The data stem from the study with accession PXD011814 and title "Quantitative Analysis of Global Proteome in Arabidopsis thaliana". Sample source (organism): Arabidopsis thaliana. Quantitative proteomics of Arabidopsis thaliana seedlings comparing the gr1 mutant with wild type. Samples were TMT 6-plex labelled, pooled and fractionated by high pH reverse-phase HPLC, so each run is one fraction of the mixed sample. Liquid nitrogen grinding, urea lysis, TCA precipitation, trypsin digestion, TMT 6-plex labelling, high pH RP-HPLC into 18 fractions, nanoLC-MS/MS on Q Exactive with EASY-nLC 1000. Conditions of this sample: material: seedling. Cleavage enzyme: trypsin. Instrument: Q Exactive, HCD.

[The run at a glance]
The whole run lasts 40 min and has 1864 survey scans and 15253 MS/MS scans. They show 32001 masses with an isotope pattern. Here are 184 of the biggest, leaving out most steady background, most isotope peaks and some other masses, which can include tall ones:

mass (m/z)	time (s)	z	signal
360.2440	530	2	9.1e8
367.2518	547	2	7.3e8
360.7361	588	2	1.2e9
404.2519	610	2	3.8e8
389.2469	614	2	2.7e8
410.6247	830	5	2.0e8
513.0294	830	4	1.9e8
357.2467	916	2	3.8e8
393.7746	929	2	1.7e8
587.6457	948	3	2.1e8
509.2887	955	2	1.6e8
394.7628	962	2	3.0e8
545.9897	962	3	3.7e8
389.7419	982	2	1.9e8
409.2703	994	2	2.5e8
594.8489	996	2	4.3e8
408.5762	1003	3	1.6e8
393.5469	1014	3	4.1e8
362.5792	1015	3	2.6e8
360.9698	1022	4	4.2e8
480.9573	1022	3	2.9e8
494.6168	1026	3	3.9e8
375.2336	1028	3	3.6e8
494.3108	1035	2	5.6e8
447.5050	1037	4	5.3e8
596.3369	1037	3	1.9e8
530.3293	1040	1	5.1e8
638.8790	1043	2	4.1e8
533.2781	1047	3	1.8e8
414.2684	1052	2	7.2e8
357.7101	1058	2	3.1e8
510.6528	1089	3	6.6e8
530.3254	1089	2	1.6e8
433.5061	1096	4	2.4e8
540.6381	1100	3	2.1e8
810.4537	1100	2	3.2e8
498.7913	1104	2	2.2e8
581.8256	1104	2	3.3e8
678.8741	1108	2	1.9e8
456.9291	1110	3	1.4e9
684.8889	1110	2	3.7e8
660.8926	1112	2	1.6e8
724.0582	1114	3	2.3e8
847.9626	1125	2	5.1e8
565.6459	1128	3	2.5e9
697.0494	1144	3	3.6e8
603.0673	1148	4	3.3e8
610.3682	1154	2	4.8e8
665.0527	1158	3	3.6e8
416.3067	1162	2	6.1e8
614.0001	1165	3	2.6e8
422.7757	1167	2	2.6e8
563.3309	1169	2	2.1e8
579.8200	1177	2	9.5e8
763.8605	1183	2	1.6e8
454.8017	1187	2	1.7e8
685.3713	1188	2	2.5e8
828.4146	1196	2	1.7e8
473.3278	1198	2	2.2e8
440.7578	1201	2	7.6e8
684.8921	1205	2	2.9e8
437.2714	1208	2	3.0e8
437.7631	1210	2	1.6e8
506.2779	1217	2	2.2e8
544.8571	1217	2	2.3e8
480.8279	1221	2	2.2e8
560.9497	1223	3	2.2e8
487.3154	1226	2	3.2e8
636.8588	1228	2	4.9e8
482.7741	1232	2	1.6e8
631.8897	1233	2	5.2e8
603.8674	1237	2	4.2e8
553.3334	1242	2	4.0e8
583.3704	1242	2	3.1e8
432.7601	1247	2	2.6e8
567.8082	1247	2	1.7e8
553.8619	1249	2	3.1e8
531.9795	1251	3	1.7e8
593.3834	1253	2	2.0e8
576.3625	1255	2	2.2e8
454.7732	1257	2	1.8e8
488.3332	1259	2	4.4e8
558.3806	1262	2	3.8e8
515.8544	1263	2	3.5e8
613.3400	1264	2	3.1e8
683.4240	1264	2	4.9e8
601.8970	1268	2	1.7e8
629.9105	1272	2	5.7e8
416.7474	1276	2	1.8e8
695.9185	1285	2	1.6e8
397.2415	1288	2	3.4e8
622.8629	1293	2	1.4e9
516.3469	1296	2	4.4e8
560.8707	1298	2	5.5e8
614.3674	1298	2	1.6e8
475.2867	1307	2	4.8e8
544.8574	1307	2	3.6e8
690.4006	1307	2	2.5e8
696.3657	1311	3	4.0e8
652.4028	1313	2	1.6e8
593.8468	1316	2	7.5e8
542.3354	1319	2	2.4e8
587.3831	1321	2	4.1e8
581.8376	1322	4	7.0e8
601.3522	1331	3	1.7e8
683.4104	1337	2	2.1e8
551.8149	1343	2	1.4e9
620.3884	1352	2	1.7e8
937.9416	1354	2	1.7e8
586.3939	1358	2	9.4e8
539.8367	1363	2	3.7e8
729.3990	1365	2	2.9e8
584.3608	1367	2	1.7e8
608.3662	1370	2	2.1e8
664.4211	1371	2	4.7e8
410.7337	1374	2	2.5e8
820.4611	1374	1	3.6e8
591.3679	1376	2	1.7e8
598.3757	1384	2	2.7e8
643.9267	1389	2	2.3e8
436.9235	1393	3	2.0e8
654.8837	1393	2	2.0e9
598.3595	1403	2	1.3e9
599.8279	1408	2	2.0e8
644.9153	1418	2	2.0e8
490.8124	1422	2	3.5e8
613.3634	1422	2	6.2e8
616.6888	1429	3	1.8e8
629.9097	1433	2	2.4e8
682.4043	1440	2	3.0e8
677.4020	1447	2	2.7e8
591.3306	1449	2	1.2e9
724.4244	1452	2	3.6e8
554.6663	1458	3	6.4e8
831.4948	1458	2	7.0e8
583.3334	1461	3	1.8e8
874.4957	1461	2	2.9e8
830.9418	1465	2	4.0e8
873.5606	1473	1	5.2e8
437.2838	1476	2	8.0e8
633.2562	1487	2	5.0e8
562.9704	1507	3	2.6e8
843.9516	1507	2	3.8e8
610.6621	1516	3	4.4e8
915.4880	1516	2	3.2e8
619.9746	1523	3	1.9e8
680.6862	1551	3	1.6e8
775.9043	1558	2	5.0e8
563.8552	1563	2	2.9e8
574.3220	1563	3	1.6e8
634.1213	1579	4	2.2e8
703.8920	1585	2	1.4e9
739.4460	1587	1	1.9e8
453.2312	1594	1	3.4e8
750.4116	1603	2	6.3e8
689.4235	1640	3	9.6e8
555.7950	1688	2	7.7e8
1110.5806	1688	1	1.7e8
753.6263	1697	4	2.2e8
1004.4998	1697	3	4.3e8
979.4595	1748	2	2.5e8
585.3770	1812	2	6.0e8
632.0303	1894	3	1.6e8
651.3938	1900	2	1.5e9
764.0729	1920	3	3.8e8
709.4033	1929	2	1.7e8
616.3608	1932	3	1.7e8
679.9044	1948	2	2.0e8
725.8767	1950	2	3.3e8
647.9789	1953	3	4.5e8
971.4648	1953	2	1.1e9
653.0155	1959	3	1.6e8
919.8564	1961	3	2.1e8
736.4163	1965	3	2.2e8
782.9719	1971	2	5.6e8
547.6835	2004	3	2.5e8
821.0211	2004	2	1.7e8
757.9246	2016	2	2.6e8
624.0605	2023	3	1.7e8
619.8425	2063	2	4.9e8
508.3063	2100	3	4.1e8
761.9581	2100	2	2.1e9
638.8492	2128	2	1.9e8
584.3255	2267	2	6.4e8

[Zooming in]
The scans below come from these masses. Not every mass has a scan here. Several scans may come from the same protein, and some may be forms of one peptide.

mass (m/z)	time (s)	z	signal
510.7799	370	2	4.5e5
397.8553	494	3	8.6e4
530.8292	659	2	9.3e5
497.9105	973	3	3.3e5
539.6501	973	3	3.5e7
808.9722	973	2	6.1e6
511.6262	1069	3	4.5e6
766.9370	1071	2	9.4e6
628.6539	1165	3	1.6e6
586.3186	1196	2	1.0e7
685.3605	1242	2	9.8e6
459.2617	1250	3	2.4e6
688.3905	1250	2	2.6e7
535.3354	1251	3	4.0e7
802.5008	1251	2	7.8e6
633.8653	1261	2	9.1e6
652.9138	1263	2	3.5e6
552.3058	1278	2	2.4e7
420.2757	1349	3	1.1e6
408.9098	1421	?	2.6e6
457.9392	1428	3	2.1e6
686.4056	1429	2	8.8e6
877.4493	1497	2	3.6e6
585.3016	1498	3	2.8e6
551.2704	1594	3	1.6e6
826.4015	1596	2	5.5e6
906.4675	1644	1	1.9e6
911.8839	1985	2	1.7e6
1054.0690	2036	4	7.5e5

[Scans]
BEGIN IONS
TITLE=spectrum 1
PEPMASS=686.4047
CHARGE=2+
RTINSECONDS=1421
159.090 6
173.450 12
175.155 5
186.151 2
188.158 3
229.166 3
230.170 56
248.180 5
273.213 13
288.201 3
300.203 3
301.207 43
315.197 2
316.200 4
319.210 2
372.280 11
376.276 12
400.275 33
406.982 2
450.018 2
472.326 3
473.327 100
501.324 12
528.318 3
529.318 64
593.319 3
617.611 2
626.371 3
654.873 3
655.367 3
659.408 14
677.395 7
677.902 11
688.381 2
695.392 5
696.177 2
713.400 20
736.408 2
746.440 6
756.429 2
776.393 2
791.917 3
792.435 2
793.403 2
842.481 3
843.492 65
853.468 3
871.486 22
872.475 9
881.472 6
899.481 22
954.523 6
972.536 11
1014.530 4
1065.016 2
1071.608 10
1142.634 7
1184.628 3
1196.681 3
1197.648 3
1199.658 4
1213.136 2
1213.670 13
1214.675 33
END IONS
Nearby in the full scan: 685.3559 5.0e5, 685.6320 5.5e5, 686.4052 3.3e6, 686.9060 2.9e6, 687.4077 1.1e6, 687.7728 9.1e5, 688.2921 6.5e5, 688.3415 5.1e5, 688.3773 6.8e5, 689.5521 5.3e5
Fragment ions: 376.276 (y1+ +K[TMT6plex]), 473.327 (y2+ +P), 659.408 (y3+ +W), 746.440 (y4+ +S), 843.492 (y5+ +P), 972.536 (y6+ +E), 1071.608 (y7+ +V), 301.207 (b1+ +[TMT6plex]-A), 400.275 (b2+ +V), 529.318 (b3+ +E), 626.371 (b4+ +P), 713.400 (b5+ +S), 899.481 (b6+ +W), 954.523 (y6-H2O+), 695.392 (b5-H2O+), 881.472 (b6-H2O+), 273.213 (a1+), 372.280 (a2+), 501.324 (a3+), 871.486 (a6+), 677.395 (precursor-H2O++), 159.090 (imm(W)), 230.170 (intact tag), 677.902 (precursor-H2O++ isotope)
Suggested sequence: [TMT6plex]-AVEPSWPK[TMT6plex] [confident, 99%]
Protein: Probable cytosolic oligopeptidase A (CYOP, Q949P2)

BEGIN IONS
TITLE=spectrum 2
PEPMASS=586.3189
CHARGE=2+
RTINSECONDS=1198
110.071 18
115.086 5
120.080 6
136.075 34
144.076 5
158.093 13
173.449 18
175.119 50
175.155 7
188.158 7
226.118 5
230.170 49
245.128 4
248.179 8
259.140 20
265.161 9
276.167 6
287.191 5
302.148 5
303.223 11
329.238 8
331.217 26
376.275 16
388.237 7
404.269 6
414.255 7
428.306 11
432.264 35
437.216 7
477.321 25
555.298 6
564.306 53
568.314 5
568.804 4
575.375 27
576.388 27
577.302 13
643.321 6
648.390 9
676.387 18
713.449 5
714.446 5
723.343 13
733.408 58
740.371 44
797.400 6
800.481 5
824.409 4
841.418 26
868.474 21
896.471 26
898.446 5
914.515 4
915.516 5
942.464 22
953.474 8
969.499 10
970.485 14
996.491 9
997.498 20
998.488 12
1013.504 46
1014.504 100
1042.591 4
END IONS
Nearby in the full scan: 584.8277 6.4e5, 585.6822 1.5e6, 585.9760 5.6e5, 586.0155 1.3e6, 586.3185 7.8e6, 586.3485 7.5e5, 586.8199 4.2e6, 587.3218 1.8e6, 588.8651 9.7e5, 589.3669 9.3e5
Fragment ions: 175.119 (y1+ +R), 276.167 (y2+ +T), 643.321 (y5+ +FGY), 740.371 (y6+ +P), 841.418 (y7+ +T), 331.217 (b1+ +[TMT6plex]-T), 432.264 (b2+ +T), 676.387 (b4+ +PF), 733.408 (b5+ +G), 896.471 (b6+ +Y), 158.093 (y1-NH3+), 259.140 (y2-NH3+), 723.343 (y6-NH3+), 414.255 (b2-H2O+), 303.223 (a1+), 404.269 (a2+), 648.390 (a4+), 868.474 (a6+), 302.148 (internal PFG), 120.080 (imm(F)), 136.075 (imm(Y)), 230.170 (intact tag)
Suggested sequence: [TMT6plex]-TTPFGYTR [confident, 99%]
Protein: hypothetical protein (AT9943_LOCUS11343, A0A7G2EMF1)

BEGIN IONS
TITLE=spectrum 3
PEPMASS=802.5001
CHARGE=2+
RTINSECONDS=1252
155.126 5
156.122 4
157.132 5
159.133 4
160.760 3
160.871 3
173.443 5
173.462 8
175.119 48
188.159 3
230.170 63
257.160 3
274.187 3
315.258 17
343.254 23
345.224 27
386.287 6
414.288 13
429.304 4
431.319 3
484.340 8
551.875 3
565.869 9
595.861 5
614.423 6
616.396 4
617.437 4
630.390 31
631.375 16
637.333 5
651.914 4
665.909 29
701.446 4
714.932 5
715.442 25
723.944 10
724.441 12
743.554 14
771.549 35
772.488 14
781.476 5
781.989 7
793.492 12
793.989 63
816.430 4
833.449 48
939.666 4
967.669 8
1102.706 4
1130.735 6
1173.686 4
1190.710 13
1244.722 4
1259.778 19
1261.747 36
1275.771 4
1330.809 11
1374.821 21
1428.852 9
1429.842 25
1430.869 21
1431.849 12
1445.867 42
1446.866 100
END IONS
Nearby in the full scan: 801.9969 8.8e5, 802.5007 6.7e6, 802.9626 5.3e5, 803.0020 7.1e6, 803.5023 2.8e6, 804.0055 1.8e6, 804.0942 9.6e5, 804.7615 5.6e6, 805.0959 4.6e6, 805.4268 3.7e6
Fragment ions: 175.119 (y1+ +R), 274.187 (y2+ +V), 345.224 (y3+ +A), 637.333 (y5+ +YE), 833.449 (y7+ +PV), 1190.710 (y8+ +K[TMT6plex]), 595.861 (y8++), 1261.747 (y9+ +A), 631.375 (y9++), 343.254 (b1+ +[TMT6plex]-L), 414.288 (b2+ +A), 771.549 (b3+ +K[TMT6plex]), 967.669 (b5+ +PV), 484.340 (b5++), 1130.735 (b6+ +Y), 565.869 (b6++), 1259.778 (b7+ +E), 630.390 (b7++), 1330.809 (b8+ +A), 665.909 (b8++), 715.442 (b9++ +V), 257.160 (y2-NH3+), 816.430 (y7-NH3+), 1173.686 (y8-NH3+), 1244.722 (y9-NH3+), 315.258 (a1+), 743.554 (a3+), 793.492 (precursor-H2O++), 793.989 (precursor-NH3++), 429.304 (internal AK[TMT6plex]), 230.170 (intact tag)
Suggested sequence: [TMT6plex]-LAK[TMT6plex]PVYEAVR [confident, 99%]
Protein: Eukaryotic aspartyl protease family protein (MOJ9.20, F4K5B9)

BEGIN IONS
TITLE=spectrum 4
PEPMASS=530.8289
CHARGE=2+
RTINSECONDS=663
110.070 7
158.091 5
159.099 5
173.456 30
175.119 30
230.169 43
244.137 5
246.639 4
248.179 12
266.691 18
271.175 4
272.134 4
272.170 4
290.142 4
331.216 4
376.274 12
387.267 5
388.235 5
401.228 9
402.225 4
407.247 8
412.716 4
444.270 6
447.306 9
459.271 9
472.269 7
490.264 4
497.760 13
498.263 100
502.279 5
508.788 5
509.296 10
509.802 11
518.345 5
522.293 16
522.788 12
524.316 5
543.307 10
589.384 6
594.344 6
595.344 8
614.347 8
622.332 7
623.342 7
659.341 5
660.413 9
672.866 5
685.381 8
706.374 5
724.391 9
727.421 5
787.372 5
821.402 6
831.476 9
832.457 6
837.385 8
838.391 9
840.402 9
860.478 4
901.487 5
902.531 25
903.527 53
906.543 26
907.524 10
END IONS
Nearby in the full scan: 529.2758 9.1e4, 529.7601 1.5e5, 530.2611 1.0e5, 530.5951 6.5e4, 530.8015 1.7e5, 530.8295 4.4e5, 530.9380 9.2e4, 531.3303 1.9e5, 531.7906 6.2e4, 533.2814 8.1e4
Fragment ions: 376.274 (y1+ +K[TMT6plex]), 447.306 (y2+ +A), 518.345 (y3+ +A), 589.384 (y4+ +A), 660.413 (y5+ +A), 401.228 (b2+ +[TMT6plex]-GN), 472.269 (b3+ +A), 543.307 (b4+ +A), 614.347 (b5+ +A), 685.381 (b6+ +A), 444.270 (a3+), 230.169 (intact tag)
Suggested sequence: [TMT6plex]-GNAAAAK[TMT6plex] [fairly confident, 90%]
Protein: Large ribosomal subunit protein eL22y (RPL22C, Q9FE58)

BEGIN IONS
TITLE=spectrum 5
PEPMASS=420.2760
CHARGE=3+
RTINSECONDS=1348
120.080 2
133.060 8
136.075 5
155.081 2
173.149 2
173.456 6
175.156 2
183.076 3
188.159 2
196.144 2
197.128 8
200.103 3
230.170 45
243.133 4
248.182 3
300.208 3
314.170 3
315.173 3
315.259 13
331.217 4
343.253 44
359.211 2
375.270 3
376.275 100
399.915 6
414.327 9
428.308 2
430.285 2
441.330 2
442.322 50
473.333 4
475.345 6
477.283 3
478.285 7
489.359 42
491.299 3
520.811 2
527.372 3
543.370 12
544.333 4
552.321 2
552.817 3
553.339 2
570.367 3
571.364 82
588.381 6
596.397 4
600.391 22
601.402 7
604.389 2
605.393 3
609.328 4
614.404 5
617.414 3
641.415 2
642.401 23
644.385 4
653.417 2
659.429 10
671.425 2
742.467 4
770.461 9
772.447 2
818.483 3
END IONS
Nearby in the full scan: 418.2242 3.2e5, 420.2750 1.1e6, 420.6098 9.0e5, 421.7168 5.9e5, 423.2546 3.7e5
Fragment ions: 376.275 (y1+ +K[TMT6plex]), 489.359 (y2+ +I), 617.414 (y3+ +Q), 343.253 (b1+ +[TMT6plex]-L), 442.322 (b2+ +V), 571.364 (b3+ +E), 642.401 (b4+ +A), 770.461 (b5+ +Q), 600.391 (y3-NH3+), 671.425 (y4-NH3+), 315.259 (a1+), 414.327 (a2+), 543.370 (a3+), 614.404 (a4+), 742.467 (a5+), 200.103 (internal AQ), 230.170 (intact tag)
Suggested sequence: [TMT6plex]-LVEAQIK[TMT6plex] [confident, 98%]
Protein: Probable cytosolic oligopeptidase A (CYOP, Q949P2) (or a close relative)

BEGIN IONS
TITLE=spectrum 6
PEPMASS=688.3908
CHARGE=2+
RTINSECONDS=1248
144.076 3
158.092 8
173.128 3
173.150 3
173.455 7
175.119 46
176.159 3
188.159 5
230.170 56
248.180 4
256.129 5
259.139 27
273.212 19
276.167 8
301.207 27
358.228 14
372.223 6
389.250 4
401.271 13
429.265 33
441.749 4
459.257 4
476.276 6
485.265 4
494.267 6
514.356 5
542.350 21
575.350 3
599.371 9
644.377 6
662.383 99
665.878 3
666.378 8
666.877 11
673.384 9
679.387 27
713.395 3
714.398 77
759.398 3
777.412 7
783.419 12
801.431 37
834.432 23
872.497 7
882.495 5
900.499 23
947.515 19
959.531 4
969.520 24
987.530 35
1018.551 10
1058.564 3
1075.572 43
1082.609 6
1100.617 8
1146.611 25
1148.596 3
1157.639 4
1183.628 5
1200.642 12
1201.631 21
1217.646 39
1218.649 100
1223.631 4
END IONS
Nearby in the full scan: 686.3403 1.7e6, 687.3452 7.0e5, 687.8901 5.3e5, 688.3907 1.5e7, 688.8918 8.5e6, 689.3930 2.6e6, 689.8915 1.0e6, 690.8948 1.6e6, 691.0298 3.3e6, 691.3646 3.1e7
Fragment ions: 175.119 (y1+ +R), 276.167 (y2+ +T), 389.250 (y3+ +I), 575.350 (y5+ +VS), 662.383 (y6+ +S), 777.412 (y7+ +D), 834.432 (y8+ +G), 947.515 (y9+ +L), 1018.551 (y10+ +A), 1075.572 (y11+ +G), 301.207 (b1+ +[TMT6plex]-A), 358.228 (b2+ +G), 429.265 (b3+ +A), 542.350 (b4+ +L), 599.371 (b5+ +G), 714.398 (b6+ +D), 801.431 (b7+ +S), 900.499 (b8+ +V), 987.530 (b9+ +S), 1100.617 (b10+ +I), 158.092 (y1-NH3+), 259.139 (y2-NH3+), 372.223 (y3-NH3+), 459.257 (y4-NH3+), 644.377 (y6-H2O+), 759.398 (y7-H2O+), 783.419 (b7-H2O+), 882.495 (b8-H2O+), 969.520 (b9-H2O+), 1082.609 (b10-H2O+), 273.212 (a1+), 401.271 (a3+), 514.356 (a4+), 959.531 (a9+), 679.387 (precursor-H2O++), 230.170 (intact tag)
Suggested sequence: [TMT6plex]-AGALGDSVSITR [confident, 99%]
Protein: Large ribosomal subunit protein eL22y (RPL22C, Q9FE58)

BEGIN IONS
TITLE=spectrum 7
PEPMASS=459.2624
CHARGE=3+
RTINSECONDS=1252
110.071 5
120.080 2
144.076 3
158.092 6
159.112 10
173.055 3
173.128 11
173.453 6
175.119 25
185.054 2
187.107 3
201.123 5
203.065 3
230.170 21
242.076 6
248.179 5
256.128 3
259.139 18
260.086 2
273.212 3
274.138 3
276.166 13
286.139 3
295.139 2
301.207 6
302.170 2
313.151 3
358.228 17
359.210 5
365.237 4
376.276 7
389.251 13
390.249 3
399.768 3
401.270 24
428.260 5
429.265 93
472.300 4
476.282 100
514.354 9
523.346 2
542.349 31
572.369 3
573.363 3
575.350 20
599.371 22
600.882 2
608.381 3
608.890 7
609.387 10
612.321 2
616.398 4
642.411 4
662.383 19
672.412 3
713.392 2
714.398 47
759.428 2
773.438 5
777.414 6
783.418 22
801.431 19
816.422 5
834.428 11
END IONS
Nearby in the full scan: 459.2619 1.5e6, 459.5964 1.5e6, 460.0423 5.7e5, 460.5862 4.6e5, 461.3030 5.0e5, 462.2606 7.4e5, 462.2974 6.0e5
Same neutral mass as scan 6, in a different charge state and at about the same time. The peaks in common include that scan's b7+, y1+, y2+, y3+, y5+, y6+, y7+ and y8+.
Fragment ions: 175.119 (y1+ +R), 276.166 (y2+ +T), 389.251 (y3+ +I), 476.282 (y4+ +S), 575.350 (y5+ +V), 662.383 (y6+ +S), 777.414 (y7+ +D), 834.428 (y8+ +G), 301.207 (b1+ +[TMT6plex]-A), 358.228 (b2+ +G), 429.265 (b3+ +A), 542.349 (b4+ +L), 599.371 (b5+ +G), 714.398 (b6+ +D), 801.431 (b7+ +S), 158.092 (y1-NH3+), 259.139 (y2-NH3+), 816.422 (y8-H2O+), 783.418 (b7-H2O+), 273.212 (a1+), 401.270 (a3+), 514.354 (a4+), 773.438 (a7+), 159.112 (internal SV-CO), 173.055 (internal GD), 173.128 (internal SI-CO), 185.054 (internal DS-H2O), 187.107 (internal SV), 201.123 (internal SI), 203.065 (internal DS), 242.076 (internal GDS-H2O), 256.128 (internal SVS-H2O), 260.086 (internal GDS), 274.138 (internal SVS), 286.139 (internal LGD), 302.170 (internal SIT), 230.170 (intact tag)
Suggested sequence: [TMT6plex]-AGALGDSVSITR [confident, 99%]
Protein: Large ribosomal subunit protein eL22y (RPL22C, Q9FE58)

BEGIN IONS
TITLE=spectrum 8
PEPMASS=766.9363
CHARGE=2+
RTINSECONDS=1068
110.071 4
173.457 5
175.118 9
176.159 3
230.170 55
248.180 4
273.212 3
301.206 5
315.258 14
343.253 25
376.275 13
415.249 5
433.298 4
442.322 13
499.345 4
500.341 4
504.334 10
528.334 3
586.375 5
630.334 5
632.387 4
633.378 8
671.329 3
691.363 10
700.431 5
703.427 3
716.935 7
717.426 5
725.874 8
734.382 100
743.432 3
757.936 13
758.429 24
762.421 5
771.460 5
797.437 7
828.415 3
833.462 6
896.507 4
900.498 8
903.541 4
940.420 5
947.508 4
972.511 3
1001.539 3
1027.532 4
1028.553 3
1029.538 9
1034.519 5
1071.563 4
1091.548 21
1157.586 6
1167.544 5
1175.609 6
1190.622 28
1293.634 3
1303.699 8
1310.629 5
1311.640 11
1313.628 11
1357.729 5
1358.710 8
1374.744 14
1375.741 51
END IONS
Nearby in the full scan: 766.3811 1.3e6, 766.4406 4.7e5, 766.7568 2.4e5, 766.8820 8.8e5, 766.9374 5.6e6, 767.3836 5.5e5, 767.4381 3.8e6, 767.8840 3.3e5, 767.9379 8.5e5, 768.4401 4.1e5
Fragment ions: 376.275 (y1+ +K[TMT6plex]), 504.334 (y2+ +Q), 633.378 (y3+ +E), 762.421 (y4+ +E), 833.462 (y5+ +A), 947.508 (y6+ +N), 1034.519 (y7+ +S), 1091.548 (y8+ +G), 1190.622 (y9+ +V), 343.253 (b1+ +[TMT6plex]-I), 442.322 (b2+ +V), 499.345 (b3+ +G), 586.375 (b4+ +S), 700.431 (b5+ +N), 771.460 (b6+ +A), 900.498 (b7+ +E), 1029.538 (b8+ +E), 1157.586 (b9+ +Q), 315.258 (a1+), 757.936 (precursor-H2O++), 758.429 (precursor-NH3++), 230.170 (intact tag)
Suggested sequence: [TMT6plex]-IVGSNAEEQK[TMT6plex] [confident, 99%]
Protein: Eukaryotic translation initiation factor 5B (AT9943_LOCUS5686, A0A7G2E3E1)

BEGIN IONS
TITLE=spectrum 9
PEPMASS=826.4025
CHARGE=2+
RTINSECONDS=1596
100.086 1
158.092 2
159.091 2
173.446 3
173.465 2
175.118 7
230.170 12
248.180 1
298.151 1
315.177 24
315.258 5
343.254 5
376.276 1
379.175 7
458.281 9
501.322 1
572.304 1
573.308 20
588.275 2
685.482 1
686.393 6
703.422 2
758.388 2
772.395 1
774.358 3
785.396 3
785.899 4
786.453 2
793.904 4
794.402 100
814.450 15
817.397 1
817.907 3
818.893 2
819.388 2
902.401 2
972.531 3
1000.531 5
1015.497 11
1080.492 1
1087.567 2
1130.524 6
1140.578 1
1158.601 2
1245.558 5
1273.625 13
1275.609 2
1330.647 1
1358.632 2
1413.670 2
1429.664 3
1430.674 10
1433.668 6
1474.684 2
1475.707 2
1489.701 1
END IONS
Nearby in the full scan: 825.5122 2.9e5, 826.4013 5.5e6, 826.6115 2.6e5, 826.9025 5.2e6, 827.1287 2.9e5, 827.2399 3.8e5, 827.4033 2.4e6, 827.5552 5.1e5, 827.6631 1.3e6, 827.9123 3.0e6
Fragment ions: 175.118 (y1+ +R), 379.175 (y3+ +GM[Oxidation]), 343.254 (b1+ +[TMT6plex]-I), 458.281 (b2+ +D), 573.308 (b3+ +D), 686.393 (b4+ +L), 814.450 (b5+ +Q), 1000.531 (b6+ +W), 1087.567 (b7+ +S), 1158.601 (b8+ +A), 1273.625 (b9+ +D), 1330.647 (b10+ +G), 158.092 (y1-NH3+), 315.177 (y3-CH4SO+), 588.275 (y6-CH4SO+), 774.358 (y7-CH4SO+), 1015.497 (y9-CH4SO+), 1130.524 (y10-CH4SO+), 1140.578 (b8-H2O+), 315.258 (a1+), 786.453 (a5+), 972.531 (a6+), 794.402 (precursor-CH4SO++), 817.397 (precursor-H2O++), 159.091 (imm(W)), 230.170 (intact tag)
Suggested sequence: [TMT6plex]-IDDLQWSADGM[Oxidation]R [confident, 99%]
Protein: Actin-interacting protein 1-2 (AIP1-2, Q9LV35)

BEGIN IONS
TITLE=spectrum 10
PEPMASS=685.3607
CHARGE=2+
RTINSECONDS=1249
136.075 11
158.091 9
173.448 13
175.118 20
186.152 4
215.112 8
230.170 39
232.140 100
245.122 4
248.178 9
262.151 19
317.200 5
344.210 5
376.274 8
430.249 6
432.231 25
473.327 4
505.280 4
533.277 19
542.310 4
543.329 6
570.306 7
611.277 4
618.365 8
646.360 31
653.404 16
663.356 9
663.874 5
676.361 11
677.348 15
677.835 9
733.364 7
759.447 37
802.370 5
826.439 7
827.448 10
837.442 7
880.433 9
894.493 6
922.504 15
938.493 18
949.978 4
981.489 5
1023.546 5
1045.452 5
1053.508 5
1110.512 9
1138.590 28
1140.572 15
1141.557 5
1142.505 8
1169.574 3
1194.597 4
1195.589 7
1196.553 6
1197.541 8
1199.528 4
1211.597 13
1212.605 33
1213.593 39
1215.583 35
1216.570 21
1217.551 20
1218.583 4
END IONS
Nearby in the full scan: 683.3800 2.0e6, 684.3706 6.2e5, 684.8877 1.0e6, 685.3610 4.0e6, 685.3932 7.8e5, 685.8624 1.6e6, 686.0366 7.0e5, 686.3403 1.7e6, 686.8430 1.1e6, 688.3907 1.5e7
Fragment ions: 175.118 (y1+ +R), 232.140 (y2+ +G), 611.277 (y5+ +YTN[Deamidated]), 837.442 (y7+ +IL), 938.493 (y8+ +T), 1053.508 (y9+ +D), 317.200 (b1+ +[TMT6plex]-S), 432.231 (b2+ +D), 533.277 (b3+ +T), 646.360 (b4+ +I), 759.447 (b5+ +L), 922.504 (b6+ +Y), 1023.546 (b7+ +T), 1138.590 (b8+ +N[Deamidated]), 1195.589 (b9+ +G), 158.091 (y1-NH3+), 215.112 (y2-NH3+), 505.280 (a3+), 618.365 (a4+), 676.361 (precursor-H2O++), 136.075 (imm(Y)), 230.170 (intact tag)
Suggested sequence: [TMT6plex]-SDTILYTN[Deamidated]GR [confident, 99%]
Protein: Actin-interacting protein 1-2 (AIP1-2, Q9LV35)

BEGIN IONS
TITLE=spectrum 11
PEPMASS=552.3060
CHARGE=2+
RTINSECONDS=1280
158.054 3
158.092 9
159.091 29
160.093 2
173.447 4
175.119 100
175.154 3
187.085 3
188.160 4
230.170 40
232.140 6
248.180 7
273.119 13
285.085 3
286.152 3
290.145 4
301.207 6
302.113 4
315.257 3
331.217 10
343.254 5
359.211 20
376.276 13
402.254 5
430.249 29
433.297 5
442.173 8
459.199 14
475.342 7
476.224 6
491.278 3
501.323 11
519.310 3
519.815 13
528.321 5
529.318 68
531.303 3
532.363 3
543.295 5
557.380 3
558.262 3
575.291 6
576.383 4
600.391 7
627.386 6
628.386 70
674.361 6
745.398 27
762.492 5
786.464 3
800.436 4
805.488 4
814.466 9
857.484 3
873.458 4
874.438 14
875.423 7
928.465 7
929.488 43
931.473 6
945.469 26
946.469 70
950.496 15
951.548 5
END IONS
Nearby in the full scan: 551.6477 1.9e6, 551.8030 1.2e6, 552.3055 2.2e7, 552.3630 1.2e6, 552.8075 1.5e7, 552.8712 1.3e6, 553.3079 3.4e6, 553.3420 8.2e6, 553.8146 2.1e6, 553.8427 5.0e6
Fragment ions: 175.119 (y1+ +R), 290.145 (y2+ +D), 476.224 (y3+ +W), 575.291 (y4+ +V), 674.361 (y5+ +V), 745.398 (y6+ +A), 359.211 (b1+ +[TMT6plex]-E), 430.249 (b2+ +A), 529.318 (b3+ +V), 628.386 (b4+ +V), 814.466 (b5+ +W), 929.488 (b6+ +D), 158.092 (y1-NH3+), 273.119 (y2-NH3+), 459.199 (y3-NH3+), 558.262 (y4-NH3+), 331.217 (a1+), 402.254 (a2+), 501.323 (a3+), 600.391 (a4+), 543.295 (precursor-H2O++), 286.152 (internal VW), 302.113 (internal WD), 159.091 (imm(W)), 230.170 (intact tag), 160.093 (imm(W) isotope)
Suggested sequence: [TMT6plex]-EAVVWDR [confident, 99%]
Protein: Actin-interacting protein 1-2 (AIP1-2, Q9LV35) (or a close relative)

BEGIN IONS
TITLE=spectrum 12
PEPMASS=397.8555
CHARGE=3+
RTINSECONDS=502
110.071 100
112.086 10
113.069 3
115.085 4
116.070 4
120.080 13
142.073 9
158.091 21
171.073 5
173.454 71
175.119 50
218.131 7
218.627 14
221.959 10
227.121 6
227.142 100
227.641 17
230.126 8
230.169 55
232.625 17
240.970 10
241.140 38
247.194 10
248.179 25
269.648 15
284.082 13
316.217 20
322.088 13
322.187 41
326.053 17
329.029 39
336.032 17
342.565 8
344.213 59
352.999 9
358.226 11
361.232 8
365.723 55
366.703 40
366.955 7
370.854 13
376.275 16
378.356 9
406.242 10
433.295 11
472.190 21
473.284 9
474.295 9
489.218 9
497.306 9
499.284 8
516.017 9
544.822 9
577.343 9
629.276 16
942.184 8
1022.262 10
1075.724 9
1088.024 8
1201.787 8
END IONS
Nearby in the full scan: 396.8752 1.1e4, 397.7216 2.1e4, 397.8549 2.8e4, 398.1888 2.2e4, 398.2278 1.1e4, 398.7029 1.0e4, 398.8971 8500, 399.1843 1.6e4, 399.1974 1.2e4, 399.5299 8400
Fragment ions: no assignments
Suggested sequence: unassigned

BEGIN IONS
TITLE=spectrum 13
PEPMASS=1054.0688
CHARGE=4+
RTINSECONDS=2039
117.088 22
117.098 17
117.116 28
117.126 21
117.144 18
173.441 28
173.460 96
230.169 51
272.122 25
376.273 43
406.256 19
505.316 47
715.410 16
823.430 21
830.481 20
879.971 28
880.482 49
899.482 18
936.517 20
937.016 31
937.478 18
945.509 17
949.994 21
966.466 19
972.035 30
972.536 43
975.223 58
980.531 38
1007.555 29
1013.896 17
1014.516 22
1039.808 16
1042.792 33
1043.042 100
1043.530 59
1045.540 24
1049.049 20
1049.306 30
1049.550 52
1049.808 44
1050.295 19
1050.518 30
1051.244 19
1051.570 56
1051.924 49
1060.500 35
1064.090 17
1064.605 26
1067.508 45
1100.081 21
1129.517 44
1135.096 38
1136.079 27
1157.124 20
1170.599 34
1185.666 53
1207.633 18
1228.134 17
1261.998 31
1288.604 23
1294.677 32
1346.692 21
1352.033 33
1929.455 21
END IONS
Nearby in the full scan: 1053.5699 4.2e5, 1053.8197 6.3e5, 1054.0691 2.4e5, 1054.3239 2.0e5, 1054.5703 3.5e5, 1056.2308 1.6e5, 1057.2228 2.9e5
Fragment ions: 376.273 (y1+ +K[TMT6plex]), 505.316 (y2+ +E), 830.481 (y5+ +PVE), 715.410 (y11++), 899.482 (y15++), 949.994 (y16++ +T), 1014.516 (y17++ +E), 1043.042 (y18++ +G), 1135.096 (y20++ +AL), 1170.599 (y21++ +A), 975.223 (y24+++ +K[TMT6plex]LL), 1051.244 (y26+++ +LD), 1060.500 (b7+), 1288.604 (b9+ +LD), 823.430 (b10++ +K[TMT6plex]), 879.971 (b11++ +L), 936.517 (b12++ +L), 972.035 (b13++ +A), 1007.555 (b14++ +A), 1064.090 (b15++ +L), 1157.124 (b17++ +GE), 1207.633 (b18++ +T), 1049.049 (precursor-H2O++++), 1049.306 (precursor-NH3++++), 272.122 (internal AAE), 230.169 (intact tag), 937.016 (b12++ isotope), 972.536 (b13++ isotope), 1049.550 (precursor-NH3++++ isotope), 1049.808 (precursor-NH3++++ 2nd isotope), 1051.570 (y26+++ isotope)
Suggested sequence: [TMT6plex]-TVQEEEDLDK[TMT6plex]LLAALGETPAAERPASSTPVEEK[TMT6plex] picked at isotope +2 [fairly confident, 90%]
Protein: Eukaryotic translation initiation factor 5B (AT9943_LOCUS5686, A0A7G2E3E1)

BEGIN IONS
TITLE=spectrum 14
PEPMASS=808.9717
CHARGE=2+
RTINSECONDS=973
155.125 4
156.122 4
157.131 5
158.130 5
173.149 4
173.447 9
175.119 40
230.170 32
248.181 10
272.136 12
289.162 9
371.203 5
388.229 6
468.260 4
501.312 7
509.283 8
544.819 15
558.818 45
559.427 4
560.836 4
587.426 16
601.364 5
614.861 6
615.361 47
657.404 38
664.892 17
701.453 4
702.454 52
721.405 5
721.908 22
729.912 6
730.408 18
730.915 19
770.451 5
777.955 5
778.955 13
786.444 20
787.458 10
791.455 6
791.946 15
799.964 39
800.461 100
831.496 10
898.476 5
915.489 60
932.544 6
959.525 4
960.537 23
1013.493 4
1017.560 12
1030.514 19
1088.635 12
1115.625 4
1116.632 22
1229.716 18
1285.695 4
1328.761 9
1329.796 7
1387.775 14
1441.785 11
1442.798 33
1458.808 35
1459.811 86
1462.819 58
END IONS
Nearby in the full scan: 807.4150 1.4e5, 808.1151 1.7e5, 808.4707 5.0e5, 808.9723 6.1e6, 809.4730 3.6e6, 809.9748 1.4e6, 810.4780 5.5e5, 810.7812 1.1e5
Fragment ions: 175.119 (y1+ +R), 289.162 (y2+ +N), 388.229 (y3+ +V), 501.312 (y4+ +I), 657.404 (y6+ +GV), 786.444 (y7+ +E), 915.489 (y8+ +E), 1030.514 (y9+ +N[Deamidated]), 587.426 (b1+ +[TMT6plex]-K[TMT6plex]), 702.454 (b2+ +N[Deamidated]), 831.496 (b3+ +E), 960.537 (b4+ +E), 1017.560 (b5+ +G), 509.283 (b5++), 1116.632 (b6+ +V), 558.818 (b6++), 1229.716 (b7+ +I), 615.361 (b7++), 664.892 (b8++ +V), 721.908 (b9++ +N), 272.136 (y2-NH3+), 371.203 (y3-NH3+), 1013.493 (y9-NH3+), 559.427 (a1+), 932.544 (a4+), 1088.635 (a6+), 799.964 (precursor-H2O++), 800.461 (precursor-NH3++), 230.170 (intact tag)
Suggested sequence: [TMT6plex]-K[TMT6plex]N[Deamidated]EEGVIVNR [confident, 99%]
Protein: Ferredoxin--NADP reductase, leaf isozyme 2, chloroplastic (LFNR2, Q8W493)

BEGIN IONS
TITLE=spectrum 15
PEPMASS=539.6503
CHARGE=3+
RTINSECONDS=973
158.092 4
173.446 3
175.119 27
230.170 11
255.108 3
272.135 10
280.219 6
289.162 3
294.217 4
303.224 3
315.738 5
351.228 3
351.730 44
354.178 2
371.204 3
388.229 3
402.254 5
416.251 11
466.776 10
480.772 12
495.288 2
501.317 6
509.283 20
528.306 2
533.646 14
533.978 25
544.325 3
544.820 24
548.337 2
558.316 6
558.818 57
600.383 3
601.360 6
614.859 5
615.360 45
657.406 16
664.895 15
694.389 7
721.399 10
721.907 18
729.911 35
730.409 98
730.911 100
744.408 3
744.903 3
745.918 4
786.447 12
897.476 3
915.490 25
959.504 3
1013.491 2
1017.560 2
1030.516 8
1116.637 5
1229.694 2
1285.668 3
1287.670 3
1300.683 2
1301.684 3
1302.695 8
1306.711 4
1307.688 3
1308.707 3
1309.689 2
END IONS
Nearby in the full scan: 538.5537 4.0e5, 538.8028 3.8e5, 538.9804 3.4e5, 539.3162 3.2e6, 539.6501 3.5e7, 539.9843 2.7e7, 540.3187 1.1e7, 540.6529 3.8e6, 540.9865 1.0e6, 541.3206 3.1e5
Same neutral mass as scan 14, in a different charge state and at about the same time. Shared peaks include that scan's y1+, y2+, y3+, y4+, y6+, y7+, y8+ and y9+.
Fragment ions: 175.119 (y1+ +R), 289.162 (y2+ +N), 388.229 (y3+ +V), 501.317 (y4+ +I), 600.383 (y5+ +V), 657.406 (y6+ +G), 786.447 (y7+ +E), 915.490 (y8+ +E), 1030.516 (y9+ +N[Deamidated]), 294.217 (b1++ +[TMT6plex]-K[TMT6plex]), 351.730 (b2++ +N[Deamidated]), 416.251 (b3++ +E), 480.772 (b4++ +E), 1017.560 (b5+ +G), 509.283 (b5++), 1116.637 (b6+ +V), 558.818 (b6++), 615.360 (b7++ +I), 664.895 (b8++ +V), 721.907 (b9++ +N), 158.092 (y1-NH3+), 272.135 (y2-NH3+), 371.204 (y3-NH3+), 897.476 (y8-H2O+), 1013.491 (y9-NH3+), 533.646 (precursor-H2O+++), 533.978 (precursor-NH3+++), 230.170 (intact tag)
Suggested sequence: [TMT6plex]-K[TMT6plex]N[Deamidated]EEGVIVNR [confident, 99%]
Protein: Ferredoxin--NADP reductase, leaf isozyme 2, chloroplastic (LFNR2, Q8W493)

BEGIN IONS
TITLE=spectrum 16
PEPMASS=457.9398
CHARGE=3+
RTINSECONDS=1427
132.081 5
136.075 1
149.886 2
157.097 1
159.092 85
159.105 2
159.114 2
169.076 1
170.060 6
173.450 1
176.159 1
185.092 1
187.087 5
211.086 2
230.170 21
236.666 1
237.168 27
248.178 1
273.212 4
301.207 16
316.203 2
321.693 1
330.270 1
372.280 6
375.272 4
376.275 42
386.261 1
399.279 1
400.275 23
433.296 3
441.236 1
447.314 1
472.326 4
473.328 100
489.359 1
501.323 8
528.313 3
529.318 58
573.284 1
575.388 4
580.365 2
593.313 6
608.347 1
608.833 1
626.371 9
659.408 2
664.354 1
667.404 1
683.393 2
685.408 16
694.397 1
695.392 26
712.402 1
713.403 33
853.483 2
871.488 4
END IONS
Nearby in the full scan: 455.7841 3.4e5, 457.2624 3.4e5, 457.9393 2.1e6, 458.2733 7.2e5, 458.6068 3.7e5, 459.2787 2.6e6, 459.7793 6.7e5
The same neutral mass as scan 1, in a different charge state and at about the same time. Recurring here: scan 1's b1+, b2+, b3+, b4+, b5+, y1+, y2+ and y3+.
Fragment ions: 376.275 (y1+ +K[TMT6plex]), 473.328 (y2+ +P), 237.168 (y2++), 659.408 (y3+ +W), 301.207 (b1+ +[TMT6plex]-A), 400.275 (b2+ +V), 529.318 (b3+ +E), 626.371 (b4+ +P), 713.403 (b5+ +S), 321.693 (y3-NH3++), 695.392 (b5-H2O+), 273.212 (a1+), 372.280 (a2+), 501.323 (a3+), 685.408 (a5+), 157.097 (internal PS-CO), 185.092 (internal PS), 159.092 (imm(W)), 230.170 (intact tag)
Suggested sequence: [TMT6plex]-AVEPSWPK[TMT6plex] [confident, 99%]
Protein: Probable cytosolic oligopeptidase A (CYOP, Q949P2)

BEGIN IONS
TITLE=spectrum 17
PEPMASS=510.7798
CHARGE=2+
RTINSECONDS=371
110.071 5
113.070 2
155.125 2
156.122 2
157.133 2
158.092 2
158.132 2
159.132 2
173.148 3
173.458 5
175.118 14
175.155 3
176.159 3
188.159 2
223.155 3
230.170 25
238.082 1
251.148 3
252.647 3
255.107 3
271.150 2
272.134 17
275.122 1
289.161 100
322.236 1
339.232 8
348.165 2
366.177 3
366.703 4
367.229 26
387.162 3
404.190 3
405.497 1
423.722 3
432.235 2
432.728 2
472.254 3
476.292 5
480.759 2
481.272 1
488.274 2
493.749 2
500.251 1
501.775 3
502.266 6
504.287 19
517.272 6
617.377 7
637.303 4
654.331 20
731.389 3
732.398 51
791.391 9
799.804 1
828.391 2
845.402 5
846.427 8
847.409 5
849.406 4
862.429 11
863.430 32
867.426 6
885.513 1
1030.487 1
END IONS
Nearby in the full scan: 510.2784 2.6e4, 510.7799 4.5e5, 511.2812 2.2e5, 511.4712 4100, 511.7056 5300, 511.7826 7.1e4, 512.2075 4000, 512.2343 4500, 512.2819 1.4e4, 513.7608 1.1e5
Fragment ions: 175.118 (y1+ +R), 289.161 (y3+ +GG), 404.190 (y4+ +D), 517.272 (y5+ +L), 654.331 (y6+ +H), 367.229 (b1+ +[TMT6plex]-H), 504.287 (b2+ +H), 617.377 (b3+ +L), 732.398 (b4+ +D), 366.703 (b4++), 423.722 (b6++ +GG), 158.092 (y1-NH3+), 271.150 (y3-H2O+), 272.134 (y3-NH3+), 387.162 (y4-NH3+), 500.251 (y5-NH3+), 637.303 (y6-NH3+), 339.232 (a1+), 476.292 (a2+), 501.775 (precursor-H2O++), 502.266 (precursor-NH3++), 223.155 (internal HL-CO), 251.148 (internal HL), 366.177 (internal HLD), 110.071 (imm(H)), 230.170 (intact tag)
Suggested sequence: [TMT6plex]-HHLDGGR [doubtful, 30%]

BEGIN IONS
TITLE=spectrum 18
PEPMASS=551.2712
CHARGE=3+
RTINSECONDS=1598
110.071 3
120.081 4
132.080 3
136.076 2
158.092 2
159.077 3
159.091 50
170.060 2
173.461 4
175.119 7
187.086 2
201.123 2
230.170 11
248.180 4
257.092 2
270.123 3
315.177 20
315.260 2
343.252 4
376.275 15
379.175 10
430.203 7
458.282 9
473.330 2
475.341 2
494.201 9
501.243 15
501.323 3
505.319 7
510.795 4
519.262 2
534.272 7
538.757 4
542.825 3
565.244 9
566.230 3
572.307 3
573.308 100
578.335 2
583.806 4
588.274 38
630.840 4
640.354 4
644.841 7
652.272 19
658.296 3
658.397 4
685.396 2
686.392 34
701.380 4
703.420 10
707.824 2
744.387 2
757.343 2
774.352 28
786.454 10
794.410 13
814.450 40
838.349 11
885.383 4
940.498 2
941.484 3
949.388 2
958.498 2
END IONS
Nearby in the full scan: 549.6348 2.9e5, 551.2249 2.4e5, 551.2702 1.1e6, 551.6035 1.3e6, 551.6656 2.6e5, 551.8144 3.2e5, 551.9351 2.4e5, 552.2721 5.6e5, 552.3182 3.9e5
The same neutral mass as scan 9, at another charge and at about the same time. Shared peaks include that scan's b1+, b2+, b3+, b4+, b5+, y1+ and y3+.
Fragment ions: 175.119 (y1+ +R), 379.175 (y3+ +GM[Oxidation]), 494.201 (y4+ +D), 565.244 (y5+ +A), 652.272 (y6+ +S), 838.349 (y7+ +W), 343.252 (b1+ +[TMT6plex]-I), 458.282 (b2+ +D), 573.308 (b3+ +D), 686.392 (b4+ +L), 814.450 (b5+ +Q), 158.092 (y1-NH3+), 315.177 (y3-CH4SO+), 430.203 (y4-CH4SO+), 501.243 (y5-CH4SO+), 588.274 (y6-CH4SO+), 774.352 (y7-CH4SO+), 949.388 (y8-NH3+), 315.260 (a1+), 658.397 (a4+), 786.454 (a5+), 159.077 (internal SA), 159.091 (imm(W)), 230.170 (intact tag)
Suggested sequence: [TMT6plex]-IDDLQWSADGM[Oxidation]R [confident, 99%]
Protein: Actin-interacting protein 1-2 (AIP1-2, Q9LV35)

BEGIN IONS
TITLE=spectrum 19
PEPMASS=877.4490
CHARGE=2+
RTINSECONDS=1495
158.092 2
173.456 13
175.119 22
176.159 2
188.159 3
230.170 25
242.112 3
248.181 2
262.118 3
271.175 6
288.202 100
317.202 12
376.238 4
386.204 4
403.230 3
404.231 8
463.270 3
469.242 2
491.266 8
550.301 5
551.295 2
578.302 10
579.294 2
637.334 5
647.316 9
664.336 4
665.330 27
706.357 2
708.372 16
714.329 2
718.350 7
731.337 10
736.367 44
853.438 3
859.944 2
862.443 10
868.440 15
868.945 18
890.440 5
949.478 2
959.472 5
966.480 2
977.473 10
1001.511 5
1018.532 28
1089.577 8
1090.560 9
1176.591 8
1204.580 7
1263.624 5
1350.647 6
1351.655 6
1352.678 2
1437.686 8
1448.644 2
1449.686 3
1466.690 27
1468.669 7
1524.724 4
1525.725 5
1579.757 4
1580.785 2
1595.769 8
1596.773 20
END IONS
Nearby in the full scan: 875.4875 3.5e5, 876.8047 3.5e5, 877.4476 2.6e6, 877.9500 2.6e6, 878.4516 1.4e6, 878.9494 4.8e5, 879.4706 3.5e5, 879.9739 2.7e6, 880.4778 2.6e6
Fragment ions: 175.119 (y1+ +R), 288.202 (y2+ +L), 403.230 (y3+ +D), 550.301 (y4+ +F), 664.336 (y5+ +N), 1018.532 (y9+), 1089.577 (y10+ +A), 1176.591 (y11+ +S), 1263.624 (y12+ +S), 1350.647 (y13+ +S), 1437.686 (y14+ +S), 317.202 (b1+ +[TMT6plex]-S), 404.231 (b2+ +S), 491.266 (b3+ +S), 578.302 (b4+ +S), 665.330 (b5+ +S), 736.367 (b6+ +A), 890.440 (b8+ +PG), 977.473 (b9+ +S), 1090.560 (b10+ +L), 1204.580 (b11+ +N), 1351.655 (b12+ +F), 1466.690 (b13+ +D), 1579.757 (b14+ +L), 158.092 (y1-NH3+), 271.175 (y2-NH3+), 386.204 (y3-NH3+), 1001.511 (y9-NH3+), 647.316 (b5-H2O+), 718.350 (b6-H2O+), 959.472 (b9-H2O+), 1449.686 (b13-NH3+), 376.238 (a2+), 463.270 (a3+), 637.334 (a5+), 708.372 (a6+), 862.443 (a8+), 949.478 (a9+), 868.440 (precursor-H2O++), 868.945 (precursor-NH3++), 242.112 (internal PGS), 262.118 (internal NF), 469.242 (internal PGSLN), 230.170 (intact tag)
Suggested sequence: [TMT6plex]-SSSSSAPGSLNFDLR [confident, 99%]
Protein: Heterodimeric geranylgeranyl pyrophosphate synthase small subunit, chloroplastic (GGR, Q39108)

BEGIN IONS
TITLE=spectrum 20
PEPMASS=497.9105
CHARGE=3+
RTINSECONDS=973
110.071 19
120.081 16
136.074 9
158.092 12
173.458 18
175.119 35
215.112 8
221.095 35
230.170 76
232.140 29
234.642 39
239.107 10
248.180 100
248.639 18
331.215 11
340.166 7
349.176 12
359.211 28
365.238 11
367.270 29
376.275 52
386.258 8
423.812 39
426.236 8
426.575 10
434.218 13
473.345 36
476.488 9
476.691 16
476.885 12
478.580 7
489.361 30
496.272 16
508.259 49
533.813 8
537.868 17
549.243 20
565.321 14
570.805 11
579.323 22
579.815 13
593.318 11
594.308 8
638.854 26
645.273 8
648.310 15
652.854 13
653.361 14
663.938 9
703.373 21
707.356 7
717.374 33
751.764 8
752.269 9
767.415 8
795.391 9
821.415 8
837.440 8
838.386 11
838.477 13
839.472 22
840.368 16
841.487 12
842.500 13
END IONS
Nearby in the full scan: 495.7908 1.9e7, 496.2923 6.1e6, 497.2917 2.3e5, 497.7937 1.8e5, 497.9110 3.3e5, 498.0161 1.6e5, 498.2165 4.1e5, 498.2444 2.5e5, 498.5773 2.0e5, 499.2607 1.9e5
Fragment ions: 175.119 (y1+ +R), 434.218 (y3+ +C[Carbamidomethyl]V), 549.243 (y4+ +N[Deamidated]), 648.310 (y5+ +V), 795.391 (y6+ +F), 359.211 (b1+ +[TMT6plex]-E), 496.272 (b2+ +H), 248.639 (b2++), 349.176 (b4++ +SN), 158.092 (y1-NH3+), 331.215 (a1+), 110.071 (imm(H)), 120.081 (imm(F)), 230.170 (intact tag)
Suggested sequence: [TMT6plex]-EHSNFVN[Deamidated]C[Carbamidomethyl]VR [confident, 99%]
Protein: Actin-interacting protein 1-2 (AIP1-2, Q9LV35)

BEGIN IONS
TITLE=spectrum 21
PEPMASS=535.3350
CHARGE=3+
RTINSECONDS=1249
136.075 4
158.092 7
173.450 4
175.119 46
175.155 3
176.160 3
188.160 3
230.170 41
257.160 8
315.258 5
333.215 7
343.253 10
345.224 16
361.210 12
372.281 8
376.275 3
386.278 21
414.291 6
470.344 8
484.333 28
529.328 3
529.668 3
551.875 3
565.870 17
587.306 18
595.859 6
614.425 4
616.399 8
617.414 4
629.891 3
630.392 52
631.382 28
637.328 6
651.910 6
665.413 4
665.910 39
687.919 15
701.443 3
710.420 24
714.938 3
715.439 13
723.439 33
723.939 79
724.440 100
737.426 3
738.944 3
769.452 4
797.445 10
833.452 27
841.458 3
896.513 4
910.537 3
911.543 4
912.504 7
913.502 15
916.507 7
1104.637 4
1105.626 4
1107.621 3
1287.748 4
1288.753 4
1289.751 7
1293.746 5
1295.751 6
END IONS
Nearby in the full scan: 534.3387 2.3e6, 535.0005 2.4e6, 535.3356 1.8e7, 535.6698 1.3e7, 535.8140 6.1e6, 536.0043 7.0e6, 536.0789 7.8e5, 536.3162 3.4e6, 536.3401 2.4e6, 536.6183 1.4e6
The same neutral mass as scan 3, at another charge and at about the same time. Recurring here: scan 3's b8++, b9++, y1+, y3+, y5+, y7+, y8++ and y9++.
Fragment ions: 175.119 (y1+ +R), 345.224 (y3+ +AV), 637.328 (y5+ +YE), 833.452 (y7+ +PV), 595.859 (y8++ +K[TMT6plex]), 631.382 (y9++ +A), 343.253 (b1+ +[TMT6plex]-L), 414.291 (b2+ +A), 386.278 (b3++ +K[TMT6plex]), 484.333 (b5++ +PV), 565.870 (b6++ +Y), 630.392 (b7++ +E), 665.910 (b8++ +A), 715.439 (b9++ +V), 158.092 (y1-NH3+), 257.160 (y2-NH3+), 315.258 (a1+), 529.328 (precursor-H2O+++), 136.075 (imm(Y)), 230.170 (intact tag), 529.668 (precursor-H2O+++ isotope)
Suggested sequence: [TMT6plex]-LAK[TMT6plex]PVYEAVR [confident, 99%]
Protein: Eukaryotic aspartyl protease family protein (MOJ9.20, F4K5B9)
Probably mixed in: [TMT6plex]-MPEPIVR [z=2] - 587.306 (b3+), 710.420 (y6+), 797.445 (b5+), 896.513 (b6+)

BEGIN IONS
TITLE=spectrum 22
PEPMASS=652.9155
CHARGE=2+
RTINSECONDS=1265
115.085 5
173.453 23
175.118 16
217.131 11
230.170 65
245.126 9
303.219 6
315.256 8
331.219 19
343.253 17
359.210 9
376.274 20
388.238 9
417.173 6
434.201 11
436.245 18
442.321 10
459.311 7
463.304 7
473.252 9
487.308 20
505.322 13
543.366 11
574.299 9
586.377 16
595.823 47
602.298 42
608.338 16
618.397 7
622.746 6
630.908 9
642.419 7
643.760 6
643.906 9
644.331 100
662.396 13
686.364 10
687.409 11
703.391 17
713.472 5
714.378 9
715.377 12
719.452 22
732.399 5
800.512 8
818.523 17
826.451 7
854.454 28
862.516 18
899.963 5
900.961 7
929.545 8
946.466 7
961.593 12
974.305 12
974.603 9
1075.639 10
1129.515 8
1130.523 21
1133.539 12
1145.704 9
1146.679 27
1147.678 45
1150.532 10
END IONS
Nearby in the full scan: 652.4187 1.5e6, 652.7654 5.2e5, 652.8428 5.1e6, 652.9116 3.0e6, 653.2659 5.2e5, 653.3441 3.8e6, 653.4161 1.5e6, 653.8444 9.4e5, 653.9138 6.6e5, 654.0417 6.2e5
Fragment ions: 376.274 (y1+ +K[TMT6plex]), 505.322 (y2+ +E), 618.397 (y3+ +I), 719.452 (y4+ +T), 818.523 (y5+ +V), 974.603 (y7+ +GV), 331.219 (b1+ +[TMT6plex]-T), 388.238 (b2+ +G), 487.308 (b3+ +V), 586.377 (b4+ +V), 800.512 (b6+ +TI), 929.545 (b7+ +E), 303.219 (a1+), 459.311 (a3+), 643.906 (precursor-H2O++), 230.170 (intact tag)
Suggested sequence: [TMT6plex]-TGVVTIEK[TMT6plex] [confident, 99%]
Protein: Chaperonin 60 subunit beta 4, chloroplastic (CPN60B4, Q9C667)

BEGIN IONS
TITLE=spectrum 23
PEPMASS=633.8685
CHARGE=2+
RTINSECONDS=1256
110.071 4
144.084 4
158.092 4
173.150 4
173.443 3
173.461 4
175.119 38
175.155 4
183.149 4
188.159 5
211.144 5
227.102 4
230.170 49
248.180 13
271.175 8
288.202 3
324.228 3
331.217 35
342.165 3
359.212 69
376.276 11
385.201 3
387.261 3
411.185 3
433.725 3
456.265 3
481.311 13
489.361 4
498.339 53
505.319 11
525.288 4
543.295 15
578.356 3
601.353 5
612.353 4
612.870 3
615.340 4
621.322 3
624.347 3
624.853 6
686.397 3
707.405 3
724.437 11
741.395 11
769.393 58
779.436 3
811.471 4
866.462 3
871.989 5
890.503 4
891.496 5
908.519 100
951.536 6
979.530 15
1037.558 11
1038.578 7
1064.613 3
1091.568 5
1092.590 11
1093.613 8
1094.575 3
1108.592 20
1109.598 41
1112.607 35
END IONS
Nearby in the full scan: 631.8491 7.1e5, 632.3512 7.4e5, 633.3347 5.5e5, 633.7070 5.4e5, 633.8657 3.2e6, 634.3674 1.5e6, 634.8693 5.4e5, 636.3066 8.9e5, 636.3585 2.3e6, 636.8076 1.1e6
Fragment ions: 175.119 (y1+ +R), 288.202 (y2+ +L), 498.339 (y4+ +PL), 724.437 (y6+ +PE), 811.471 (y7+ +S), 908.519 (y8+ +P), 359.212 (b1+ +[TMT6plex]-E), 456.265 (b2+ +P), 543.295 (b3+ +S), 769.393 (b5+ +PE), 979.530 (b7+ +PL), 158.092 (y1-NH3+), 271.175 (y2-NH3+), 481.311 (y4-NH3+), 707.405 (y6-NH3+), 890.503 (y8-H2O+), 891.496 (y8-NH3+), 525.288 (b3-H2O+), 331.217 (a1+), 741.395 (a5+), 951.536 (a7+), 183.149 (internal PL-CO), 211.144 (internal PL), 227.102 (internal PE), 324.228 (internal PLL), 411.185 (internal PSPE), 621.322 (internal PSPEPL), 230.170 (intact tag)
Suggested sequence: [TMT6plex]-EPSPEPLLR [confident, 99%]
Protein: Probable cytosolic oligopeptidase A (CYOP, Q949P2) (or a close relative)

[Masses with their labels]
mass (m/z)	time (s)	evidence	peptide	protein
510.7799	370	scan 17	[TMT6plex]-HHLDGGR (only a guess)	-
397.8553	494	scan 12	not assigned	-
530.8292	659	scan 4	[TMT6plex]-GNAAAAK[TMT6plex]	RPL22C
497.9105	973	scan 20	[TMT6plex]-EHSNFVN[Deamidated]C[Carbamidomethyl]VR	AIP1-2
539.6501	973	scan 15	[TMT6plex]-K[TMT6plex]N[Deamidated]EEGVIVNR	LFNR2
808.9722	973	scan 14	[TMT6plex]-K[TMT6plex]N[Deamidated]EEGVIVNR	LFNR2
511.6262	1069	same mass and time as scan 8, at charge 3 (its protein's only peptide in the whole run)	[TMT6plex]-IVGSNAEEQK[TMT6plex]	Eukaryotic translation initiation factor 5B (A0A7G2E3E1) (rests on one peptide)
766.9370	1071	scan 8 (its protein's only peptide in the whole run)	[TMT6plex]-IVGSNAEEQK[TMT6plex]	Eukaryotic translation initiation factor 5B (A0A7G2E3E1) (rests on one peptide)
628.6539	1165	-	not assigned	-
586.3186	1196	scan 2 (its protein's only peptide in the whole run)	[TMT6plex]-TTPFGYTR	hypothetical protein (A0A7G2EMF1) (rests on one peptide)
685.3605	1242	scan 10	[TMT6plex]-SDTILYTN[Deamidated]GR	AIP1-2
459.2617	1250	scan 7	[TMT6plex]-AGALGDSVSITR	RPL22C
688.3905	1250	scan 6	[TMT6plex]-AGALGDSVSITR	RPL22C
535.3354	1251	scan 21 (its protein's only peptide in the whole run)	[TMT6plex]-LAK[TMT6plex]PVYEAVR	MOJ9.20 (rests on one peptide)
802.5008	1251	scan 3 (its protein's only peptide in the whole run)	[TMT6plex]-LAK[TMT6plex]PVYEAVR	MOJ9.20 (rests on one peptide)
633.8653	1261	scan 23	[TMT6plex]-EPSPEPLLR	CYOP (or a close relative)
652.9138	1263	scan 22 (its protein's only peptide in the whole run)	[TMT6plex]-TGVVTIEK[TMT6plex]	CPN60B4 (rests on one peptide)
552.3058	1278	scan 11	[TMT6plex]-EAVVWDR	AIP1-2 (or a close relative)
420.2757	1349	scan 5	[TMT6plex]-LVEAQIK[TMT6plex]	CYOP (or a close relative)
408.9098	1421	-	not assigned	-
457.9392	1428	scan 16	[TMT6plex]-AVEPSWPK[TMT6plex]	CYOP
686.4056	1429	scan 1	[TMT6plex]-AVEPSWPK[TMT6plex]	CYOP
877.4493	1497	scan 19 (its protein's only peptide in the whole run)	[TMT6plex]-SSSSSAPGSLNFDLR	GGR (rests on one peptide)
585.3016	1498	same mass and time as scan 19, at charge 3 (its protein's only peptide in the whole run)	[TMT6plex]-SSSSSAPGSLNFDLR	GGR (rests on one peptide)
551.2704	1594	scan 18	[TMT6plex]-IDDLQWSADGM[Oxidation]R	AIP1-2
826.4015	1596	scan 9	[TMT6plex]-IDDLQWSADGM[Oxidation]R	AIP1-2
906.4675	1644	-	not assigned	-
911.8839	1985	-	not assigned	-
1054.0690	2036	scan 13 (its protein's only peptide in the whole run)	[TMT6plex]-TVQEEEDLDK[TMT6plex]LLAALGETPAAERPASSTPVEEK[TMT6plex] picked at isotope +2	Eukaryotic translation initiation factor 5B (A0A7G2E3E1) (rests on one peptide)

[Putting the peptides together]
- Scans 1, 5, 16 and 23: 3 peptides of Probable cytosolic oligopeptidase A (CYOP, Q949P2). These scans cover residues 50-57, 135-141 and 684-692 of its 701 residues. 2 of the peptides could also come from a close relative.
- Scans 4, 6 and 7: 2 peptides of Large ribosomal subunit protein eL22y (RPL22C, Q9FE58). These scans cover residues 4-10 and 50-61 of its 124 residues.
- Scans 8 and 13: 2 peptides of Eukaryotic translation initiation factor 5B (AT9943_LOCUS5686, A0A7G2E3E1). These scans cover residues 296-328 and 1235-1244 of its 1311 residues.
- Scans 9, 10, 11, 18 and 20: 4 peptides of Actin-interacting protein 1-2 (AIP1-2, Q9LV35). These scans cover residues 27-36, 102-113, 185-194 and 514-520 of its 609 residues. 1 of the peptides could also come from a close relative.